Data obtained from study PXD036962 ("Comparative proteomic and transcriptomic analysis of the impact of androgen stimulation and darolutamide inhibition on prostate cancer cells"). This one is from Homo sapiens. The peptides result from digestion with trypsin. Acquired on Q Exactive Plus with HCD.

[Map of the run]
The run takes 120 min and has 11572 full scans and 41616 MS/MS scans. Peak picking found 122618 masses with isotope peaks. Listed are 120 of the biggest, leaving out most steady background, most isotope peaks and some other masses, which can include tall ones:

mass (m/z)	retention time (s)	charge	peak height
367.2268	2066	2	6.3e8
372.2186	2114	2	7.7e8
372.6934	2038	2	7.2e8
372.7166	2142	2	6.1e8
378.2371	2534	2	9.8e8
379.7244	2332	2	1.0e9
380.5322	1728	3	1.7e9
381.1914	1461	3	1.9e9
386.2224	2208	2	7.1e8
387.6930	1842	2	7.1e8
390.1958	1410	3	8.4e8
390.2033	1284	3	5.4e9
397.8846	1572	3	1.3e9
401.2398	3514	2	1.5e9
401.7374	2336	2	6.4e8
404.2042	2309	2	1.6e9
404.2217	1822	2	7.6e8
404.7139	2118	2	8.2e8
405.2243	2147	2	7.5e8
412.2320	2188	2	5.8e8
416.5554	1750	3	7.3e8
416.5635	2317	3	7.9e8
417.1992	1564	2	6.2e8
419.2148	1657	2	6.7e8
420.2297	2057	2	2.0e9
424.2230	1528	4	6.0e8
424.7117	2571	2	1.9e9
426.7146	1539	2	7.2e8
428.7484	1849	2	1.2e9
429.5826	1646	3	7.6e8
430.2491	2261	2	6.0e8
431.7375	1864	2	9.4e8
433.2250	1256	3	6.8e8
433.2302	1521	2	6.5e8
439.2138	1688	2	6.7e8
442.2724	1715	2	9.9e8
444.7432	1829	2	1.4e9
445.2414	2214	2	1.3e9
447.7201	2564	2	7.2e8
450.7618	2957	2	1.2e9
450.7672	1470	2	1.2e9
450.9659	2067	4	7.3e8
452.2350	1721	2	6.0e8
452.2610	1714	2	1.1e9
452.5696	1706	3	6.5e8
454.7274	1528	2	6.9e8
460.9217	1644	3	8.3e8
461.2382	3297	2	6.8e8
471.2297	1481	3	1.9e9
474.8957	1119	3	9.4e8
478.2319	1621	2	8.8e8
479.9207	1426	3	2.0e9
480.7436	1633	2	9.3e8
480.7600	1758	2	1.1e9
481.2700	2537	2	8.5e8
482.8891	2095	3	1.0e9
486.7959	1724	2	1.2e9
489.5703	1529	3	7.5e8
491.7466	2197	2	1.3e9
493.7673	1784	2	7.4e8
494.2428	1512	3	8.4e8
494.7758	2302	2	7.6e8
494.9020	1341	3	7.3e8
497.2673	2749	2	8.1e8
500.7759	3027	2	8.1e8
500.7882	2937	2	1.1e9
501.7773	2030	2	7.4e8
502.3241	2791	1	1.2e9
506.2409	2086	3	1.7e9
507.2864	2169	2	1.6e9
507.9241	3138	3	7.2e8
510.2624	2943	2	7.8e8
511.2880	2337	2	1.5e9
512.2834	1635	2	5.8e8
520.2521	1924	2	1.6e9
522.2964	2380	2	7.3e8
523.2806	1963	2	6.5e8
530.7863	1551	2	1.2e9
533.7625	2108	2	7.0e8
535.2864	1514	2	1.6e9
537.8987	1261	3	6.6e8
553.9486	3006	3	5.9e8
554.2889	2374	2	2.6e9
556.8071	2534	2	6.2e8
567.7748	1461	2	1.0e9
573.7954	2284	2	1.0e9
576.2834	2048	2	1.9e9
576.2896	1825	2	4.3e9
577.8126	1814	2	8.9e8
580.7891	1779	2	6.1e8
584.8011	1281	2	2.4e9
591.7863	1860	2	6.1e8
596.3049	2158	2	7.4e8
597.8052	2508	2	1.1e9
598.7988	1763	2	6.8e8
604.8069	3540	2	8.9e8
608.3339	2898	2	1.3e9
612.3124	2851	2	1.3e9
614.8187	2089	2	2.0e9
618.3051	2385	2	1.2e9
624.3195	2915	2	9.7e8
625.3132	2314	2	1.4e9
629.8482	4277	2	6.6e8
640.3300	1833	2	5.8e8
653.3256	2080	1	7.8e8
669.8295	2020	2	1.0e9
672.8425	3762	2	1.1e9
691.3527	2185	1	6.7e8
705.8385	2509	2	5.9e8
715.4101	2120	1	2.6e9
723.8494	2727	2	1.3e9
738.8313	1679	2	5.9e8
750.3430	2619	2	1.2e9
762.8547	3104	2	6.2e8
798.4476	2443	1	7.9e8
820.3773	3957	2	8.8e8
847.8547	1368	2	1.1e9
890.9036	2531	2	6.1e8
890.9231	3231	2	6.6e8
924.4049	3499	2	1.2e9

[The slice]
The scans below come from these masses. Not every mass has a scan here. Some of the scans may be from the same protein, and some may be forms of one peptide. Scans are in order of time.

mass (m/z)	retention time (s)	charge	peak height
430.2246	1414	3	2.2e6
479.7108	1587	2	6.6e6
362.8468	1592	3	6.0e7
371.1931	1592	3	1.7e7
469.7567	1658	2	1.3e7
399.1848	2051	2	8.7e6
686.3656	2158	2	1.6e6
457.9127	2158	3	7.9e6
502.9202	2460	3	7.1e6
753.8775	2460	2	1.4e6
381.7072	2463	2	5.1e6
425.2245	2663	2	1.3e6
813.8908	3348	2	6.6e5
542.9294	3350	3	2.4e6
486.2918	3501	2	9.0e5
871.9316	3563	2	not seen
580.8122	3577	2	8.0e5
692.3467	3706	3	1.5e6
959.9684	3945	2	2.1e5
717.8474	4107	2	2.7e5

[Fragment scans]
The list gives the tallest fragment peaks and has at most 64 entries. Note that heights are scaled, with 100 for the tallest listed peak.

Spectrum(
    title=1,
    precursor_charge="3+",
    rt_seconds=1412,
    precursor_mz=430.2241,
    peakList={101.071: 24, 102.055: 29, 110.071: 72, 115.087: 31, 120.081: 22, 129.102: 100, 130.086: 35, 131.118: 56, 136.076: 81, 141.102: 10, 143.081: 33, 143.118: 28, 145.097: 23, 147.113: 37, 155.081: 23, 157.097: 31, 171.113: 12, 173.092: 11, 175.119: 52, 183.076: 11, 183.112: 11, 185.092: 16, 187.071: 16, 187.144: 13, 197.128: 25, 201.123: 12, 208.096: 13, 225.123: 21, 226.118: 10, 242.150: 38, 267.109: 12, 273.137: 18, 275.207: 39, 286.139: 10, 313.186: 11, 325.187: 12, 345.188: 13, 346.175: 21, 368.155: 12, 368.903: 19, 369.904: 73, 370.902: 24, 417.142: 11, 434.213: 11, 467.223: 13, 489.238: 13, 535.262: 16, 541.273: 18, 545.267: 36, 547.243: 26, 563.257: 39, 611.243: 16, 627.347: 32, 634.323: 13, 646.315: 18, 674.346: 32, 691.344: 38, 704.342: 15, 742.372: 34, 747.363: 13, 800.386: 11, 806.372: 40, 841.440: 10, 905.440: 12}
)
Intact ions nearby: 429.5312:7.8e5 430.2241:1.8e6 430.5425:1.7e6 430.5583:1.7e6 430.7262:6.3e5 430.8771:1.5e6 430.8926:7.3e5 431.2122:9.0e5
Labelled peaks: 147.113 is y1 +K | 275.207 is y2 +K | 634.323 is y5 +PM(+15.99)D | 691.344 is y6 +G | 346.175 is y6++ | 806.372 is y7 +D | 905.440 is y8 +V | 242.150 is b2 +LQ | 313.186 is b3 +A | 129.102 is y1-H2O | 130.086 is y1-NH3 | 627.347 is y6-CH4SO | 742.372 is y7-CH4SO | 841.440 is y8-CH4SO | 225.123 is b2-NH3 | 286.139 is internal AVD | 417.142 is internal DGPM(+15.99) | 101.071 is imm Q
Sequence: LQAAVDGPM(+15.99)DKK (0.99)
From: B-cell receptor-associated protein 31 (BCAP31, P51572)

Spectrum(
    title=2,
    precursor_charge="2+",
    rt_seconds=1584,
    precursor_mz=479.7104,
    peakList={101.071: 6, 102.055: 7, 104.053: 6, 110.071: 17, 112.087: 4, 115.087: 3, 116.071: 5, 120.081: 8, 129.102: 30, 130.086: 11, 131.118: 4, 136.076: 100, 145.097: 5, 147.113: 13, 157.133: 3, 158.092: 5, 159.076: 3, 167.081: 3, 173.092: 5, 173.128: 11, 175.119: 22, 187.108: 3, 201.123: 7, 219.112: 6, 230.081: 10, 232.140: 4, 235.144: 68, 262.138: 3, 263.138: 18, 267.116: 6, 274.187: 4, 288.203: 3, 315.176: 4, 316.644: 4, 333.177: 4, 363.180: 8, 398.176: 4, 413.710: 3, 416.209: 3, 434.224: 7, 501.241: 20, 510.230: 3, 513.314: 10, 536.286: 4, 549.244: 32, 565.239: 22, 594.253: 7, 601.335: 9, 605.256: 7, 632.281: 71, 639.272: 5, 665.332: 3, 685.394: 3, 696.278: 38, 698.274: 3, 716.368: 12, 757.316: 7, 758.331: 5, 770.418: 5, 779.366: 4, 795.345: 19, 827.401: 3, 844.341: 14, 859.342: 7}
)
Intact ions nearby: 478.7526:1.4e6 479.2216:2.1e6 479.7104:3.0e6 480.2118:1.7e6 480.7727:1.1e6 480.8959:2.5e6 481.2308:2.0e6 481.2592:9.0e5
Labelled peaks: 175.119 is y1 +R | 232.140 is y2 +G | 363.180 is y3 +M | 549.244 is y5 +GE | 696.278 is y6 +M(+15.99) | 859.342 is y7 +Y | 263.138 is b2 +VY | 158.092 is y1-NH3 | 632.281 is y6-CH4SO | 795.345 is y7-CH4SO | 235.144 is a2 | 102.055 is imm E | 104.053 is imm M | 112.087 is imm R-NH3 | 136.076 is imm Y
Sequence: VYM(+15.99)GEMGR (0.95)
From: NADPH--cytochrome P450 reductase (POR, P16435)

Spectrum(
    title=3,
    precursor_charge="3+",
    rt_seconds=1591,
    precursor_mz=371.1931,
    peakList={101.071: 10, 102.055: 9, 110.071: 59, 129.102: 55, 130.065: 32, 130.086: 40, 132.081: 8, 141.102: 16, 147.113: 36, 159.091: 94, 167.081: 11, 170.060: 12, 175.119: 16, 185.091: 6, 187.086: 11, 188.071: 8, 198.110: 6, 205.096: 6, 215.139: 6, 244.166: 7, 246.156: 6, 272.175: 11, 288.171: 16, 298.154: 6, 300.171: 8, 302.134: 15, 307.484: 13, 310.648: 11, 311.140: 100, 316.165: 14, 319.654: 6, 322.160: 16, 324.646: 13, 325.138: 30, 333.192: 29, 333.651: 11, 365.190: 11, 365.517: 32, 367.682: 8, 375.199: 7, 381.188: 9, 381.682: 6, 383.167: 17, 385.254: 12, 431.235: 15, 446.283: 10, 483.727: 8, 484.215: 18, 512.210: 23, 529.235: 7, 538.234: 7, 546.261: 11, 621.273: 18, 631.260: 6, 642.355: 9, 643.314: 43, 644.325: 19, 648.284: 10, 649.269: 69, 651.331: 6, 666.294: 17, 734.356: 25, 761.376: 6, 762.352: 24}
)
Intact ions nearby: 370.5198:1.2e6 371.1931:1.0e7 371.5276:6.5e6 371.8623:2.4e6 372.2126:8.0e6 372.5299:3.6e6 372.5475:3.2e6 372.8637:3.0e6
Labelled peaks: 147.113 is y1 +K | 333.192 is y2 +W | 529.235 is b4 | 666.294 is b5 +H | 333.651 is b5++ | 129.102 is y1-H2O | 130.086 is y1-NH3 | 316.165 is y2-NH3 | 383.167 is b3-NH3 | 512.210 is b4-NH3 | 648.284 is b5-H2O | 649.269 is b5-NH3 | 324.646 is b5-H2O++ | 325.138 is b5-NH3++ | 762.352 is b6-NH3 | 381.188 is b6-H2O++ | 381.682 is b6-NH3++ | 101.071 is a1 | 365.190 is precursor-H2O+++ | 365.517 is precursor-NH3+++ | 272.175 is internal LW-CO | 300.171 is internal LW | 538.234 is internal DREH | 102.055 is imm E | 110.071 is imm H | 159.091 is imm W
Sequence: QDREHLWK (0.99)
From: NADPH--cytochrome P450 reductase (POR, P16435)

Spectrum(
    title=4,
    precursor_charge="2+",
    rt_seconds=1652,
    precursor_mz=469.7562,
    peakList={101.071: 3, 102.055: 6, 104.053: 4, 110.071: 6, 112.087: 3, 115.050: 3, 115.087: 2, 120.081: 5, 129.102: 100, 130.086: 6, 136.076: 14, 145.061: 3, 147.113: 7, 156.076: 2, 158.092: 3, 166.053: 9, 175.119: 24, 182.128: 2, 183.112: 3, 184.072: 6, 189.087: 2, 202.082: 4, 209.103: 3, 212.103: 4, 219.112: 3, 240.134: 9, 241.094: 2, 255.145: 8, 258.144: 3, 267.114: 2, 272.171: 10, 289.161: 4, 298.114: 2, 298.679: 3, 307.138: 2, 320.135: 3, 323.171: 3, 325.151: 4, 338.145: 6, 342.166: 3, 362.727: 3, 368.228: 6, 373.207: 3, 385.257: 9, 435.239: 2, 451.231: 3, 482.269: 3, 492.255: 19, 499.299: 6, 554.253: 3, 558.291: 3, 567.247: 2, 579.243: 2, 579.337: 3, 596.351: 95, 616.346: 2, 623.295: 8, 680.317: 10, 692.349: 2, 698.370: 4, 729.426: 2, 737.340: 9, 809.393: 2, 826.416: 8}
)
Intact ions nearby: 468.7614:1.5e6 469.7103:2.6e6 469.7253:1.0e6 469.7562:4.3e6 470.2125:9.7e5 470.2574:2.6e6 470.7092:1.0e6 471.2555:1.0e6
Labelled peaks: 175.119 is y1 +R | 385.257 is y3 +PL | 499.299 is y4 +N | 596.351 is y5 +P | 298.679 is y5++ | 362.727 is y6++ +K | 554.253 is b5 | 158.092 is y1-NH3 | 368.228 is y3-NH3 | 482.269 is y4-NH3 | 325.151 is b3-H2O | 102.055 is imm E | 112.087 is imm R-NH3
Sequence: (+27.99)-GEKPNPLR (0.80)
From: Platelet-activating factor acetylhydrolase IB subunit alpha2 (PAFAH1B2, P68402), if the peptide is right

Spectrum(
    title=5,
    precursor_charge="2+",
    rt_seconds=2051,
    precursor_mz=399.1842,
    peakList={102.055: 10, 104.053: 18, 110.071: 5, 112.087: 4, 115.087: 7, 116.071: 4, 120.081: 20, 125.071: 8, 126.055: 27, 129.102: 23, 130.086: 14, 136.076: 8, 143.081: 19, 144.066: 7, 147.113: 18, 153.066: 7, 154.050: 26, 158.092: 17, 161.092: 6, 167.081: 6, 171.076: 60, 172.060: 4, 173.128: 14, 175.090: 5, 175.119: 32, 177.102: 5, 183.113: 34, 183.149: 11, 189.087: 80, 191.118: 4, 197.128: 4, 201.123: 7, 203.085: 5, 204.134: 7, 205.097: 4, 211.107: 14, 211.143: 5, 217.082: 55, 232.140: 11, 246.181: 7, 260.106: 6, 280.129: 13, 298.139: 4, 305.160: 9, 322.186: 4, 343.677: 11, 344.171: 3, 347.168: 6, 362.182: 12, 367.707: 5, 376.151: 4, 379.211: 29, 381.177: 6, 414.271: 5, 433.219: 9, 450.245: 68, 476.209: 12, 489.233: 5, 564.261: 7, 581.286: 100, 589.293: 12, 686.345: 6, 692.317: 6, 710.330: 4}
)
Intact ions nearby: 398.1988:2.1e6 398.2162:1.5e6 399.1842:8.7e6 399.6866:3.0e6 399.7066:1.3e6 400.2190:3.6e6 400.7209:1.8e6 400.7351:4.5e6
Labelled peaks: 175.119 is y1 +R | 322.186 is y2 +F | 379.211 is y3 +G | 450.245 is y4 +A | 581.286 is y5 +M | 710.330 is y6 +E | 217.082 is b2 +SE | 158.092 is y1-NH3 | 305.160 is y2-NH3 | 362.182 is y3-NH3 | 433.219 is y4-NH3 | 564.261 is y5-NH3 | 692.317 is y6-H2O | 189.087 is a2 | 175.090 is internal MA-CO | 177.102 is internal GF-CO | 203.085 is internal MA | 205.097 is internal GF | 260.106 is internal MAG | 102.055 is imm E | 104.053 is imm M | 112.087 is imm R-NH3 | 120.081 is imm F
Sequence: SEMAGFR (0.99)
From: Alanine--tRNA ligase, mitochondrial (AARS2, Q5JTZ9)

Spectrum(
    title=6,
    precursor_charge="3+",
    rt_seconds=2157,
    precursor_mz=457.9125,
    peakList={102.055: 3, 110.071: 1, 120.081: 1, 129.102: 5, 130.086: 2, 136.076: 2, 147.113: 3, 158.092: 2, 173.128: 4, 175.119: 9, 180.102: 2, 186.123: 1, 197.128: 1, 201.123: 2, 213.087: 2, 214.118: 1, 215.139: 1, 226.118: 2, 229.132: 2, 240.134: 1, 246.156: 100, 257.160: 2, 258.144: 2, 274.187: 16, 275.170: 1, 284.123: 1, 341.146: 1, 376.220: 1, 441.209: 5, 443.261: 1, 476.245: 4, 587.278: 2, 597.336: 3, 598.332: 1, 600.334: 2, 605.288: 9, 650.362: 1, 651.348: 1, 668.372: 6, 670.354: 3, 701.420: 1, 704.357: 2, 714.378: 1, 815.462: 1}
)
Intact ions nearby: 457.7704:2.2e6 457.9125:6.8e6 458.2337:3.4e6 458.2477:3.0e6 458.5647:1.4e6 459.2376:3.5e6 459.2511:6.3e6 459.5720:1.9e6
Labelled peaks: 175.119 is y1 +R | 274.187 is y2 +V | 476.245 is y4 +SD | 605.288 is y5 +E | 704.357 is y6 +V | 443.261 is b4 | 597.336 is b6 +PG | 668.372 is b7 +A | 158.092 is y1-NH3 | 257.160 is y2-NH3 | 587.278 is y5-H2O | 226.118 is b2-NH3 | 650.362 is b7-H2O | 651.348 is b7-NH3 | 102.055 is imm E
Sequence: KNLSPGAVESDVR (0.99)
From: Coatomer subunit alpha (COPA, P53621)

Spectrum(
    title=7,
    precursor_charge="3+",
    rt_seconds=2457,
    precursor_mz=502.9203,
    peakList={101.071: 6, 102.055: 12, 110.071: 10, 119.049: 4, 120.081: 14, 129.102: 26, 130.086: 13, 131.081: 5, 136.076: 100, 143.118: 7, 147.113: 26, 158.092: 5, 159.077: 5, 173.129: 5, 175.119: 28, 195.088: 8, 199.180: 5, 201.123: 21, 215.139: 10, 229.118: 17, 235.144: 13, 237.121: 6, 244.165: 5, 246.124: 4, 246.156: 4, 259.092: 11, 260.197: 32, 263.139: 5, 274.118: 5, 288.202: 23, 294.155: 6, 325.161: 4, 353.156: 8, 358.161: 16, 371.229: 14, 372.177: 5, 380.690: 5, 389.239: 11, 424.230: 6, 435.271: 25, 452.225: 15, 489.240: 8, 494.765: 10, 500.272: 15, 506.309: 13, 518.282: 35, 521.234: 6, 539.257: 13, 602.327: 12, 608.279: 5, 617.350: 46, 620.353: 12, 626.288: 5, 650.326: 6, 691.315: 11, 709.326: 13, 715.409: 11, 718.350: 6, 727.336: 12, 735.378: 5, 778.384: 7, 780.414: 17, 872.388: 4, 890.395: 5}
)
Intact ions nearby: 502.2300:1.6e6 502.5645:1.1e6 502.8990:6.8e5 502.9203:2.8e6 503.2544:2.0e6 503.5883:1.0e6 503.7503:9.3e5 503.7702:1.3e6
Labelled peaks: 147.113 is y1 +K | 260.197 is y2 +L | 389.239 is y3 +E | 518.282 is y4 +E | 617.350 is y5 +V | 780.414 is y6 +Y | 159.077 is b2 +GT | 353.156 is b4 +GH | 452.225 is b5 +V | 539.257 is b6 +S | 626.288 is b7 +S | 727.336 is b8 +T | 890.395 is b9 +Y | 129.102 is y1-H2O | 130.086 is y1-NH3 | 371.229 is y3-H2O | 500.272 is y4-H2O | 608.279 is b7-H2O | 709.326 is b8-H2O | 872.388 is b9-H2O | 131.081 is a2 | 325.161 is a4 | 424.230 is a5 | 195.088 is internal GH | 201.123 is internal VE-CO | 229.118 is internal VE | 235.144 is internal YV-CO | 259.092 is internal EE | 263.139 is internal YV | 294.155 is internal GHV | 358.161 is internal VEE | 372.177 is internal EEL | 102.055 is imm E | 110.071 is imm H | 136.076 is imm Y
Sequence: GTGHVSSTYVEELK (0.99)
From: Serine/threonine-protein phosphatase 4 regulatory subunit 3B (PPP4R3B, Q5MIZ7)

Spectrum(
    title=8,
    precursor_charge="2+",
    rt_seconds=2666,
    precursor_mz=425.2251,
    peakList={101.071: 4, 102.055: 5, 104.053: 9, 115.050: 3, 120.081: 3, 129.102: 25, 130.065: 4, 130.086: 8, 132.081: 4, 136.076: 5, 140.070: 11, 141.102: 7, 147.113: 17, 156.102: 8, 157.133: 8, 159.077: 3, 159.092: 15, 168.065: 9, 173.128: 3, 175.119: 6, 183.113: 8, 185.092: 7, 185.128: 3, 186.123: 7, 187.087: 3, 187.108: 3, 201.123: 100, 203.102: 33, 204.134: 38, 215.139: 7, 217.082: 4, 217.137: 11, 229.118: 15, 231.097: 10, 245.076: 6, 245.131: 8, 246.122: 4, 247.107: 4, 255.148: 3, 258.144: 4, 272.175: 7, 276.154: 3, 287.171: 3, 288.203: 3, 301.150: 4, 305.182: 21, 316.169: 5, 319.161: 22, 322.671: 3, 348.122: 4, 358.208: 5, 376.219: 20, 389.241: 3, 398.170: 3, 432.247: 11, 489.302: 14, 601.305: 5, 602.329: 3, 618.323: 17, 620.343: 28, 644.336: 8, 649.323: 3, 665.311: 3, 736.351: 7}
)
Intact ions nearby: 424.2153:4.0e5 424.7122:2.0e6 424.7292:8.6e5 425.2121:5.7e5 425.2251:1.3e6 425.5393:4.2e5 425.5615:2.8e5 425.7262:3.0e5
Labelled peaks: 147.113 is y1 +K | 276.154 is y2 +E | 389.241 is y3 +I | 649.323 is y5 +ME | 736.351 is y6 +S | 201.123 is b2 +LS | 129.102 is y1-H2O | 130.086 is y1-NH3 | 258.144 is y2-H2O | 183.113 is b2-H2O | 173.128 is a2 | 348.122 is internal SME | 102.055 is imm E | 104.053 is imm M
Sequence: LSMEIEK (0.90); alternatively LSEIMEK (0.05)
The evidence is split between these peptides.
From: Merlin (NF2, P35240)

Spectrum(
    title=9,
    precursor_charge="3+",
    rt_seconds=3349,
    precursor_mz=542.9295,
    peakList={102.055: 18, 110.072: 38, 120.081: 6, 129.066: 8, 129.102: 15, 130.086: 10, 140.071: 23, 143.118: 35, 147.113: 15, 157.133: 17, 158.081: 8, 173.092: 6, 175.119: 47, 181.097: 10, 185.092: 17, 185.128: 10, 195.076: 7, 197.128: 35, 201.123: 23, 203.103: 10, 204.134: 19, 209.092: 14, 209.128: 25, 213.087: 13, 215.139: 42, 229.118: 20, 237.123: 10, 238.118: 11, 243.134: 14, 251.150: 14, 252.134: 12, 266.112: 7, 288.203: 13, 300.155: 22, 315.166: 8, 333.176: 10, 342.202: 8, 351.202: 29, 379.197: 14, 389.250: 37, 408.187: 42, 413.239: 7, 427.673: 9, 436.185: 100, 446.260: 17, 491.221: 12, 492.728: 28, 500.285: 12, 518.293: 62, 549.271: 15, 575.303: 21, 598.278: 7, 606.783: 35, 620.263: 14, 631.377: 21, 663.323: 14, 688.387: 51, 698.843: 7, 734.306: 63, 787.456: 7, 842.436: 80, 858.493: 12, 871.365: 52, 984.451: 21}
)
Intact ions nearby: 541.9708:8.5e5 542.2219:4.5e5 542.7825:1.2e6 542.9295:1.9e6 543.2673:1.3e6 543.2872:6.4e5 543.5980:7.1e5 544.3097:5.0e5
Labelled peaks: 175.119 is y1 +R | 491.221 is y4 +NSD | 620.263 is y5 +E | 734.306 is y6 +N | 871.365 is y7 +H | 436.185 is y7++ | 984.451 is y8 +L | 492.728 is y8++ | 549.271 is y9++ +I | 606.783 is y10++ +D | 663.323 is y11++ +L | 698.843 is y12++ +A | 427.673 is y7-NH3++ | 213.087 is b2-H2O | 102.055 is a1 | 203.103 is a2 | 300.155 is internal ALD | 342.202 is internal LDI | 413.239 is internal ALDI | 110.072 is imm H
Sequence: ETALDILHNENSDR (0.99)
From: Merlin (NF2, P35240)
Likely interfering peptide: EPAVLELEGK, 2+, precursor 542.80. Ions: 147.113 is y1 | 204.134 is y2 | 333.176 is y3 | 446.260 is y4 | 575.303 is y5 | 688.387 is y6 | 787.456 is y7 | 858.493 is y8

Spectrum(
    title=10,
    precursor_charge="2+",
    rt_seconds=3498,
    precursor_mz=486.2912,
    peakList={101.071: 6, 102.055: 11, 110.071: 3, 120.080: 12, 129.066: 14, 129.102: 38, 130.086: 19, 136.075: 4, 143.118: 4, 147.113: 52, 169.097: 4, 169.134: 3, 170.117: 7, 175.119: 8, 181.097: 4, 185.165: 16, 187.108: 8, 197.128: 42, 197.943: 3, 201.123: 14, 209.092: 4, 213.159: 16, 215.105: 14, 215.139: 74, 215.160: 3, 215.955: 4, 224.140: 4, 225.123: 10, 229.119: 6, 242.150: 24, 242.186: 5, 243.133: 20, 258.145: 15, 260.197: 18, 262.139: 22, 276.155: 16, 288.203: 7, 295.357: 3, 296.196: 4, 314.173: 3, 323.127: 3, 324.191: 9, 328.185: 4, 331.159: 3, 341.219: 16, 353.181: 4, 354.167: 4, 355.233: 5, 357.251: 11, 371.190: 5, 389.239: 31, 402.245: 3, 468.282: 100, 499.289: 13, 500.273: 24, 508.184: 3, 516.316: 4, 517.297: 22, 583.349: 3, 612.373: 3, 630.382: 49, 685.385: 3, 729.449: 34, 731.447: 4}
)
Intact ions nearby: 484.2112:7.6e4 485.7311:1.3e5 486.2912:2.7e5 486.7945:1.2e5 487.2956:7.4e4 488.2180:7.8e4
Labelled peaks: 147.113 is y1 +K | 276.155 is y2 +E | 389.239 is y3 +L | 517.297 is y4 +Q | 630.382 is y5 +L | 729.449 is y6 +V | 243.133 is b2 +EI | 583.349 is b5 +VLQ | 129.102 is y1-H2O | 130.086 is y1-NH3 | 258.145 is y2-H2O | 499.289 is y4-H2O | 500.273 is y4-NH3 | 612.373 is y5-H2O | 225.123 is b2-H2O | 324.191 is b3-H2O | 102.055 is a1 | 215.139 is a2 | 185.165 is internal IV-CO | 213.159 is internal IV | 242.150 is internal LQ | 341.219 is internal VLQ | 353.181 is internal QLE-H2O | 355.233 is internal LQL | 371.190 is internal QLE | 101.071 is imm Q
Sequence: EIVLQLEK (0.99)
From: Centromere protein H (CENPH, Q9H3R5)

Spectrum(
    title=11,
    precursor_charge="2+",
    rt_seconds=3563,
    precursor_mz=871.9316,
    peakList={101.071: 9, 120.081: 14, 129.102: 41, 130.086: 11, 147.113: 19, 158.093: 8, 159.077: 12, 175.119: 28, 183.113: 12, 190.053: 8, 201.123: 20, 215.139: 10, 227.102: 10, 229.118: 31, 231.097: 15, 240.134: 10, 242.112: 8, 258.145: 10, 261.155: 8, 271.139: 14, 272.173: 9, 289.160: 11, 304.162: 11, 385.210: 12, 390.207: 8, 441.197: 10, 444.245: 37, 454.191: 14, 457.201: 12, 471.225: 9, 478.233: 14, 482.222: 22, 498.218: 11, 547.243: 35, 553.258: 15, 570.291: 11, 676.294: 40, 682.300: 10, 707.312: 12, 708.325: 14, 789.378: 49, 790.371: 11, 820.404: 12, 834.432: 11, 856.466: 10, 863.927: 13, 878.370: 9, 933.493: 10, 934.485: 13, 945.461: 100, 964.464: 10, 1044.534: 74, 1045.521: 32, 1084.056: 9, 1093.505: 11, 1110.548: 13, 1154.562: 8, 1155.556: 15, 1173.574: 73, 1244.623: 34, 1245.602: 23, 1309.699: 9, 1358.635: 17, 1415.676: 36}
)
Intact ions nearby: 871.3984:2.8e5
Labelled peaks: 175.119 is y1 +R | 289.160 is y2 +N | 547.243 is y4 +EE | 676.294 is y5 +E | 789.378 is y6 +L | 945.461 is y7 +K(+27.99) | 1044.534 is y8 +V | 1173.574 is y9 +E | 1244.623 is y10 +A | 1358.635 is y11 +N | 1415.676 is y12 +G | 229.118 is b2 +LD | 385.210 is b4 +VG | 570.291 is b6 +NA | 158.093 is y1-NH3 | 1155.556 is y9-H2O | 482.222 is b5-NH3 | 553.258 is b6-NH3 | 682.300 is b7-NH3 | 201.123 is a2 | 271.139 is internal VGN
Sequence: LDVGNAEVK(+27.99)LEEENR (0.90)
From: B-cell receptor-associated protein 31 (BCAP31, P51572)

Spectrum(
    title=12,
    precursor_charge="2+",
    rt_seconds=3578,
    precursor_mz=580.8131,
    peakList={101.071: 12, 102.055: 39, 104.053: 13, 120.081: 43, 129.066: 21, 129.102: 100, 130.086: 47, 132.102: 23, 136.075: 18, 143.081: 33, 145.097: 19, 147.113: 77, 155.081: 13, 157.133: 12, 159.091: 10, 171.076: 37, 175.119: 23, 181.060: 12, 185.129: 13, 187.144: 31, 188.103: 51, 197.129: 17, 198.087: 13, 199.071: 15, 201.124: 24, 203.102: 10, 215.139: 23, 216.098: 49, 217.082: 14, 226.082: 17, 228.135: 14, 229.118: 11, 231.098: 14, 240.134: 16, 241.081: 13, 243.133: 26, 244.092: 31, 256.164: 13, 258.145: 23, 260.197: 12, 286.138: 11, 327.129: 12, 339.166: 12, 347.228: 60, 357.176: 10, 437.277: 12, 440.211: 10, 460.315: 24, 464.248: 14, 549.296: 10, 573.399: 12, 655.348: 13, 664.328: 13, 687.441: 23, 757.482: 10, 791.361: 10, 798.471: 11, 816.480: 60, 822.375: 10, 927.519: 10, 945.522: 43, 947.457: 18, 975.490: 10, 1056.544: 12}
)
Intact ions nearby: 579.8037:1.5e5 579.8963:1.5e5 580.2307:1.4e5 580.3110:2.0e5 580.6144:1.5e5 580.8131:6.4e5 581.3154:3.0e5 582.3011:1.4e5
Labelled peaks: 147.113 is y1 +K | 260.197 is y2 +L | 347.228 is y3 +S | 460.315 is y4 +L | 573.399 is y5 +L | 687.441 is y6 +N | 816.480 is y7 +E | 945.522 is y8 +E | 216.098 is b2 +NT | 129.102 is y1-H2O | 130.086 is y1-NH3 | 798.471 is y7-H2O | 927.519 is y8-H2O | 198.087 is b2-H2O | 199.071 is b2-NH3 | 327.129 is b3-H2O | 188.103 is a2 | 339.166 is internal ENL-H2O | 357.176 is internal ENL | 102.055 is imm E
Sequence: NTEENLLSLK (0.99)
From: Breast cancer type 1 susceptibility protein (BRCA1, P38398)

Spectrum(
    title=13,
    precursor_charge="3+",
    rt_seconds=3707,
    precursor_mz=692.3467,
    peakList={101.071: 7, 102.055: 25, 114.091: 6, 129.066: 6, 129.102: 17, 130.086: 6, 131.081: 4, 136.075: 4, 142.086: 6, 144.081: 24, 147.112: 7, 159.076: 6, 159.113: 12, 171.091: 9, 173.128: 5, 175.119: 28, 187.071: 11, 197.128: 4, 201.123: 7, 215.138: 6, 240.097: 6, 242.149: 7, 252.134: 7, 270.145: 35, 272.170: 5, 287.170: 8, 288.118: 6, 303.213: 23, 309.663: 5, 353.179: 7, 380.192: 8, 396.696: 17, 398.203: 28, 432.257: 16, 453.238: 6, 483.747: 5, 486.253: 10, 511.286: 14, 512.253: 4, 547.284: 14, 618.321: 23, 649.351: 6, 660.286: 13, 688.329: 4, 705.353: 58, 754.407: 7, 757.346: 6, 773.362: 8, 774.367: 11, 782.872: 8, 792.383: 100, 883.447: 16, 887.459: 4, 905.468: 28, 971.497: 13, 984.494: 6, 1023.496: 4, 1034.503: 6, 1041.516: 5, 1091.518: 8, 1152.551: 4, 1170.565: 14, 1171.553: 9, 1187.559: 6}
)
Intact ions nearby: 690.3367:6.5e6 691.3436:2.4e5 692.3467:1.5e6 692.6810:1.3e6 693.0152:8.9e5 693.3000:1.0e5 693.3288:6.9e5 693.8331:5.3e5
Labelled peaks: 175.119 is y1 +R | 303.213 is y2 +K | 432.257 is y3 +E | 547.284 is y4 +D | 618.321 is y5 +A | 309.663 is y5++ | 705.353 is y6 +S | 353.179 is y6++ | 792.383 is y7 +S | 396.696 is y7++ | 905.468 is y8 +L | 453.238 is y8++ | 1034.503 is y9 +E | 1091.518 is y10 +G | 782.872 is y14++ | 142.086 is b1 +(+27.99)-L | 270.145 is b2 +Q | 398.203 is b3 +Q | 511.286 is b4 +L | 754.407 is b6 +KD | 883.447 is b7 +E | 984.494 is b8 +T | 1041.516 is b9 +G | 1170.565 is b10 +E | 688.329 is y6-NH3 | 774.367 is y7-H2O | 887.459 is y8-H2O | 252.134 is b2-H2O | 380.192 is b3-H2O | 483.747 is b8-H2O++ | 512.253 is b9-H2O++ | 1152.551 is b10-H2O | 114.091 is a1 | 242.149 is a2 | 131.081 is internal TG-CO | 159.076 is internal TG | 173.128 is internal LS-CO | 187.071 is internal GE | 201.123 is internal LS | 288.118 is internal ETG | 486.253 is internal LKDE | 101.071 is imm Q | 102.055 is imm E
Sequence: (+27.99)-LQQLKDETGELSSADEKR (0.90)
From: Regulator of nonsense transcripts 1 (UPF1, Q92900)

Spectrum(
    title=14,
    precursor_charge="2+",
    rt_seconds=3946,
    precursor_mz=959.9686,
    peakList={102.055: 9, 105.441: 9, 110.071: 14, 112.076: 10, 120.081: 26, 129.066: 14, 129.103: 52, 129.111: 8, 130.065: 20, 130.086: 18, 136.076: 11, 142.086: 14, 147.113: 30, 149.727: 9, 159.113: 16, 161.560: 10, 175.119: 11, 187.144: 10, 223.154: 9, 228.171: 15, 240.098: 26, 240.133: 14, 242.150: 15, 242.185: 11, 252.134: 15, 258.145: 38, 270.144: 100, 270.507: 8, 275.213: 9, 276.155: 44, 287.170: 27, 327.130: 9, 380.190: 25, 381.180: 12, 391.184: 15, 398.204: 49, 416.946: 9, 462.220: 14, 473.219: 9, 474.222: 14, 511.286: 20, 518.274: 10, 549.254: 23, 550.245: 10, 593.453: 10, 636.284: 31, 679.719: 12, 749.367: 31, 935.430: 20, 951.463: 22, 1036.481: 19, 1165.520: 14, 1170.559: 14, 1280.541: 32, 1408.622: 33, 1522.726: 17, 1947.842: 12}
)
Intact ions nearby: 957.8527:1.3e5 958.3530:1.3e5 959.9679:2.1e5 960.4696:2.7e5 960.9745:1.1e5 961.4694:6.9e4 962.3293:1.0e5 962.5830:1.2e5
Against scan 13, the neutral mass is about 156.10 Da lighter. Shared peaks include scan 13's b1, b2, b3, b4 and b10. Shifted by that mass: that scan's y2 to 147.113 (y1 here), y3 to 276.155 (y2 here), y4 to 391.184 (y3 here), y5 to 462.220 (y4 here), y6 to 549.254 (y5 here).
Labelled peaks: 147.113 is y1 +K | 276.155 is y2 +E | 391.184 is y3 +D | 462.220 is y4 +A | 549.254 is y5 +S | 636.284 is y6 +S | 749.367 is y7 +L | 935.430 is y9 +GE | 1036.481 is y10 +T | 1165.520 is y11 +E | 1280.541 is y12 +D | 142.086 is b1 +(+27.99)-L | 270.144 is b2 +Q | 398.204 is b3 +Q | 511.286 is b4 +L | 1170.559 is b10 | 129.103 is y1-H2O | 130.086 is y1-NH3 | 258.145 is y2-H2O | 252.134 is b2-H2O | 380.190 is b3-H2O | 381.180 is b3-NH3 | 242.150 is a2 | 242.185 is internal LK | 474.222 is internal KDET | 102.055 is imm E
Sequence: (+27.99)-LQQLKDETGELSSADEK (0.90)
From: Regulator of nonsense transcripts 1 (UPF1, Q92900)

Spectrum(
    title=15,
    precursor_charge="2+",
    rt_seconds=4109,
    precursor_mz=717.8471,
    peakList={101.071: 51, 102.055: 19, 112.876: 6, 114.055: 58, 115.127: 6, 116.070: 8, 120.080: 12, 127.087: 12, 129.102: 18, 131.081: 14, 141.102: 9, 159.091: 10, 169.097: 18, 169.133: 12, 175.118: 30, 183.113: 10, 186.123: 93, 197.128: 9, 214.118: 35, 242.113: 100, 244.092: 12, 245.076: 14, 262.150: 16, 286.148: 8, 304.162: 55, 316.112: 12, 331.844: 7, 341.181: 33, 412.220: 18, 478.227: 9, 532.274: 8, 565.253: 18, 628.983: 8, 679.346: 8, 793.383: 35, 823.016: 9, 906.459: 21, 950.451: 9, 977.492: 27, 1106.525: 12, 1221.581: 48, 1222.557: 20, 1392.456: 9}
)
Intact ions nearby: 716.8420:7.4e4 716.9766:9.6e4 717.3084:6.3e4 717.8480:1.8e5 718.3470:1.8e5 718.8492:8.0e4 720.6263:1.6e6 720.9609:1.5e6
Labelled peaks: 175.118 is y1 +R | 304.162 is y2 +E | 532.274 is y4 +IN(+0.98) | 679.346 is y5 +F | 793.383 is y6 +N | 906.459 is y7 +I | 977.492 is y8 +A | 1221.581 is y10 +DE | 214.118 is b2 +NV | 286.148 is y2-H2O | 186.123 is a2 | 245.076 is internal DE | 316.112 is internal DEA | 102.055 is imm E | 120.080 is imm F
Sequence: NVDEAINFIN(+0.98)ER (0.99)
From: Aldehyde dehydrogenase family 3 member A2 (ALDH3A2, P51648)

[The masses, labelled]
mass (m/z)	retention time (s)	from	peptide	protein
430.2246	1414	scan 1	LQAAVDGPM(+15.99)DKK	BCAP31
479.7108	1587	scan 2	VYM(+15.99)GEMGR	POR
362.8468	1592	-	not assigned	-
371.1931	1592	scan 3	QDREHLWK	POR
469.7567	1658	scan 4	(+27.99)-GEKPNPLR (uncertain)	PAFAH1B2, if the peptide is right
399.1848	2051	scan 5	SEMAGFR	AARS2
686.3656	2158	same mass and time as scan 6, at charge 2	KNLSPGAVESDVR	COPA
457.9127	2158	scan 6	KNLSPGAVESDVR	COPA
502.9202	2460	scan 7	GTGHVSSTYVEELK	PPP4R3B
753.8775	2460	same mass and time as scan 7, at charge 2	GTGHVSSTYVEELK	PPP4R3B
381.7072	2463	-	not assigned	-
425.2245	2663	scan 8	LSMEIEK	NF2
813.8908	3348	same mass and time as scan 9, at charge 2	ETALDILHNENSDR	NF2
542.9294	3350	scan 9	ETALDILHNENSDR	NF2
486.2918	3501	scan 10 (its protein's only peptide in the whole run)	EIVLQLEK	CENPH (rests on one peptide)
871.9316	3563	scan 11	LDVGNAEVK(+27.99)LEEENR	BCAP31
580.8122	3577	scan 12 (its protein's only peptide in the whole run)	NTEENLLSLK	BRCA1 (rests on one peptide)
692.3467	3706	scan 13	(+27.99)-LQQLKDETGELSSADEKR	UPF1
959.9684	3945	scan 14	(+27.99)-LQQLKDETGELSSADEK	UPF1
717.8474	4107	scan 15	NVDEAINFIN(+0.98)ER	ALDH3A2

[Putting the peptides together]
- Scans 1 and 11: 2 peptides of B-cell receptor-associated protein 31 (BCAP31, P51572). These scans cover residues 168-182 and 233-244 of its 246 residues.
- Scans 2 and 3: 2 peptides of NADPH--cytochrome P450 reductase (POR, P16435). These scans cover residues 258-265 and 611-618 of its 677 residues.
- Scans 8 and 9: 2 peptides of Merlin (NF2, P35240). These scans cover residues 517-523 and 555-568 of its 595 residues.
- Scans 13 and 14: 2 peptides of Regulator of nonsense transcripts 1 (UPF1, Q92900). These scans cover residues 588-605 of its 1129 residues.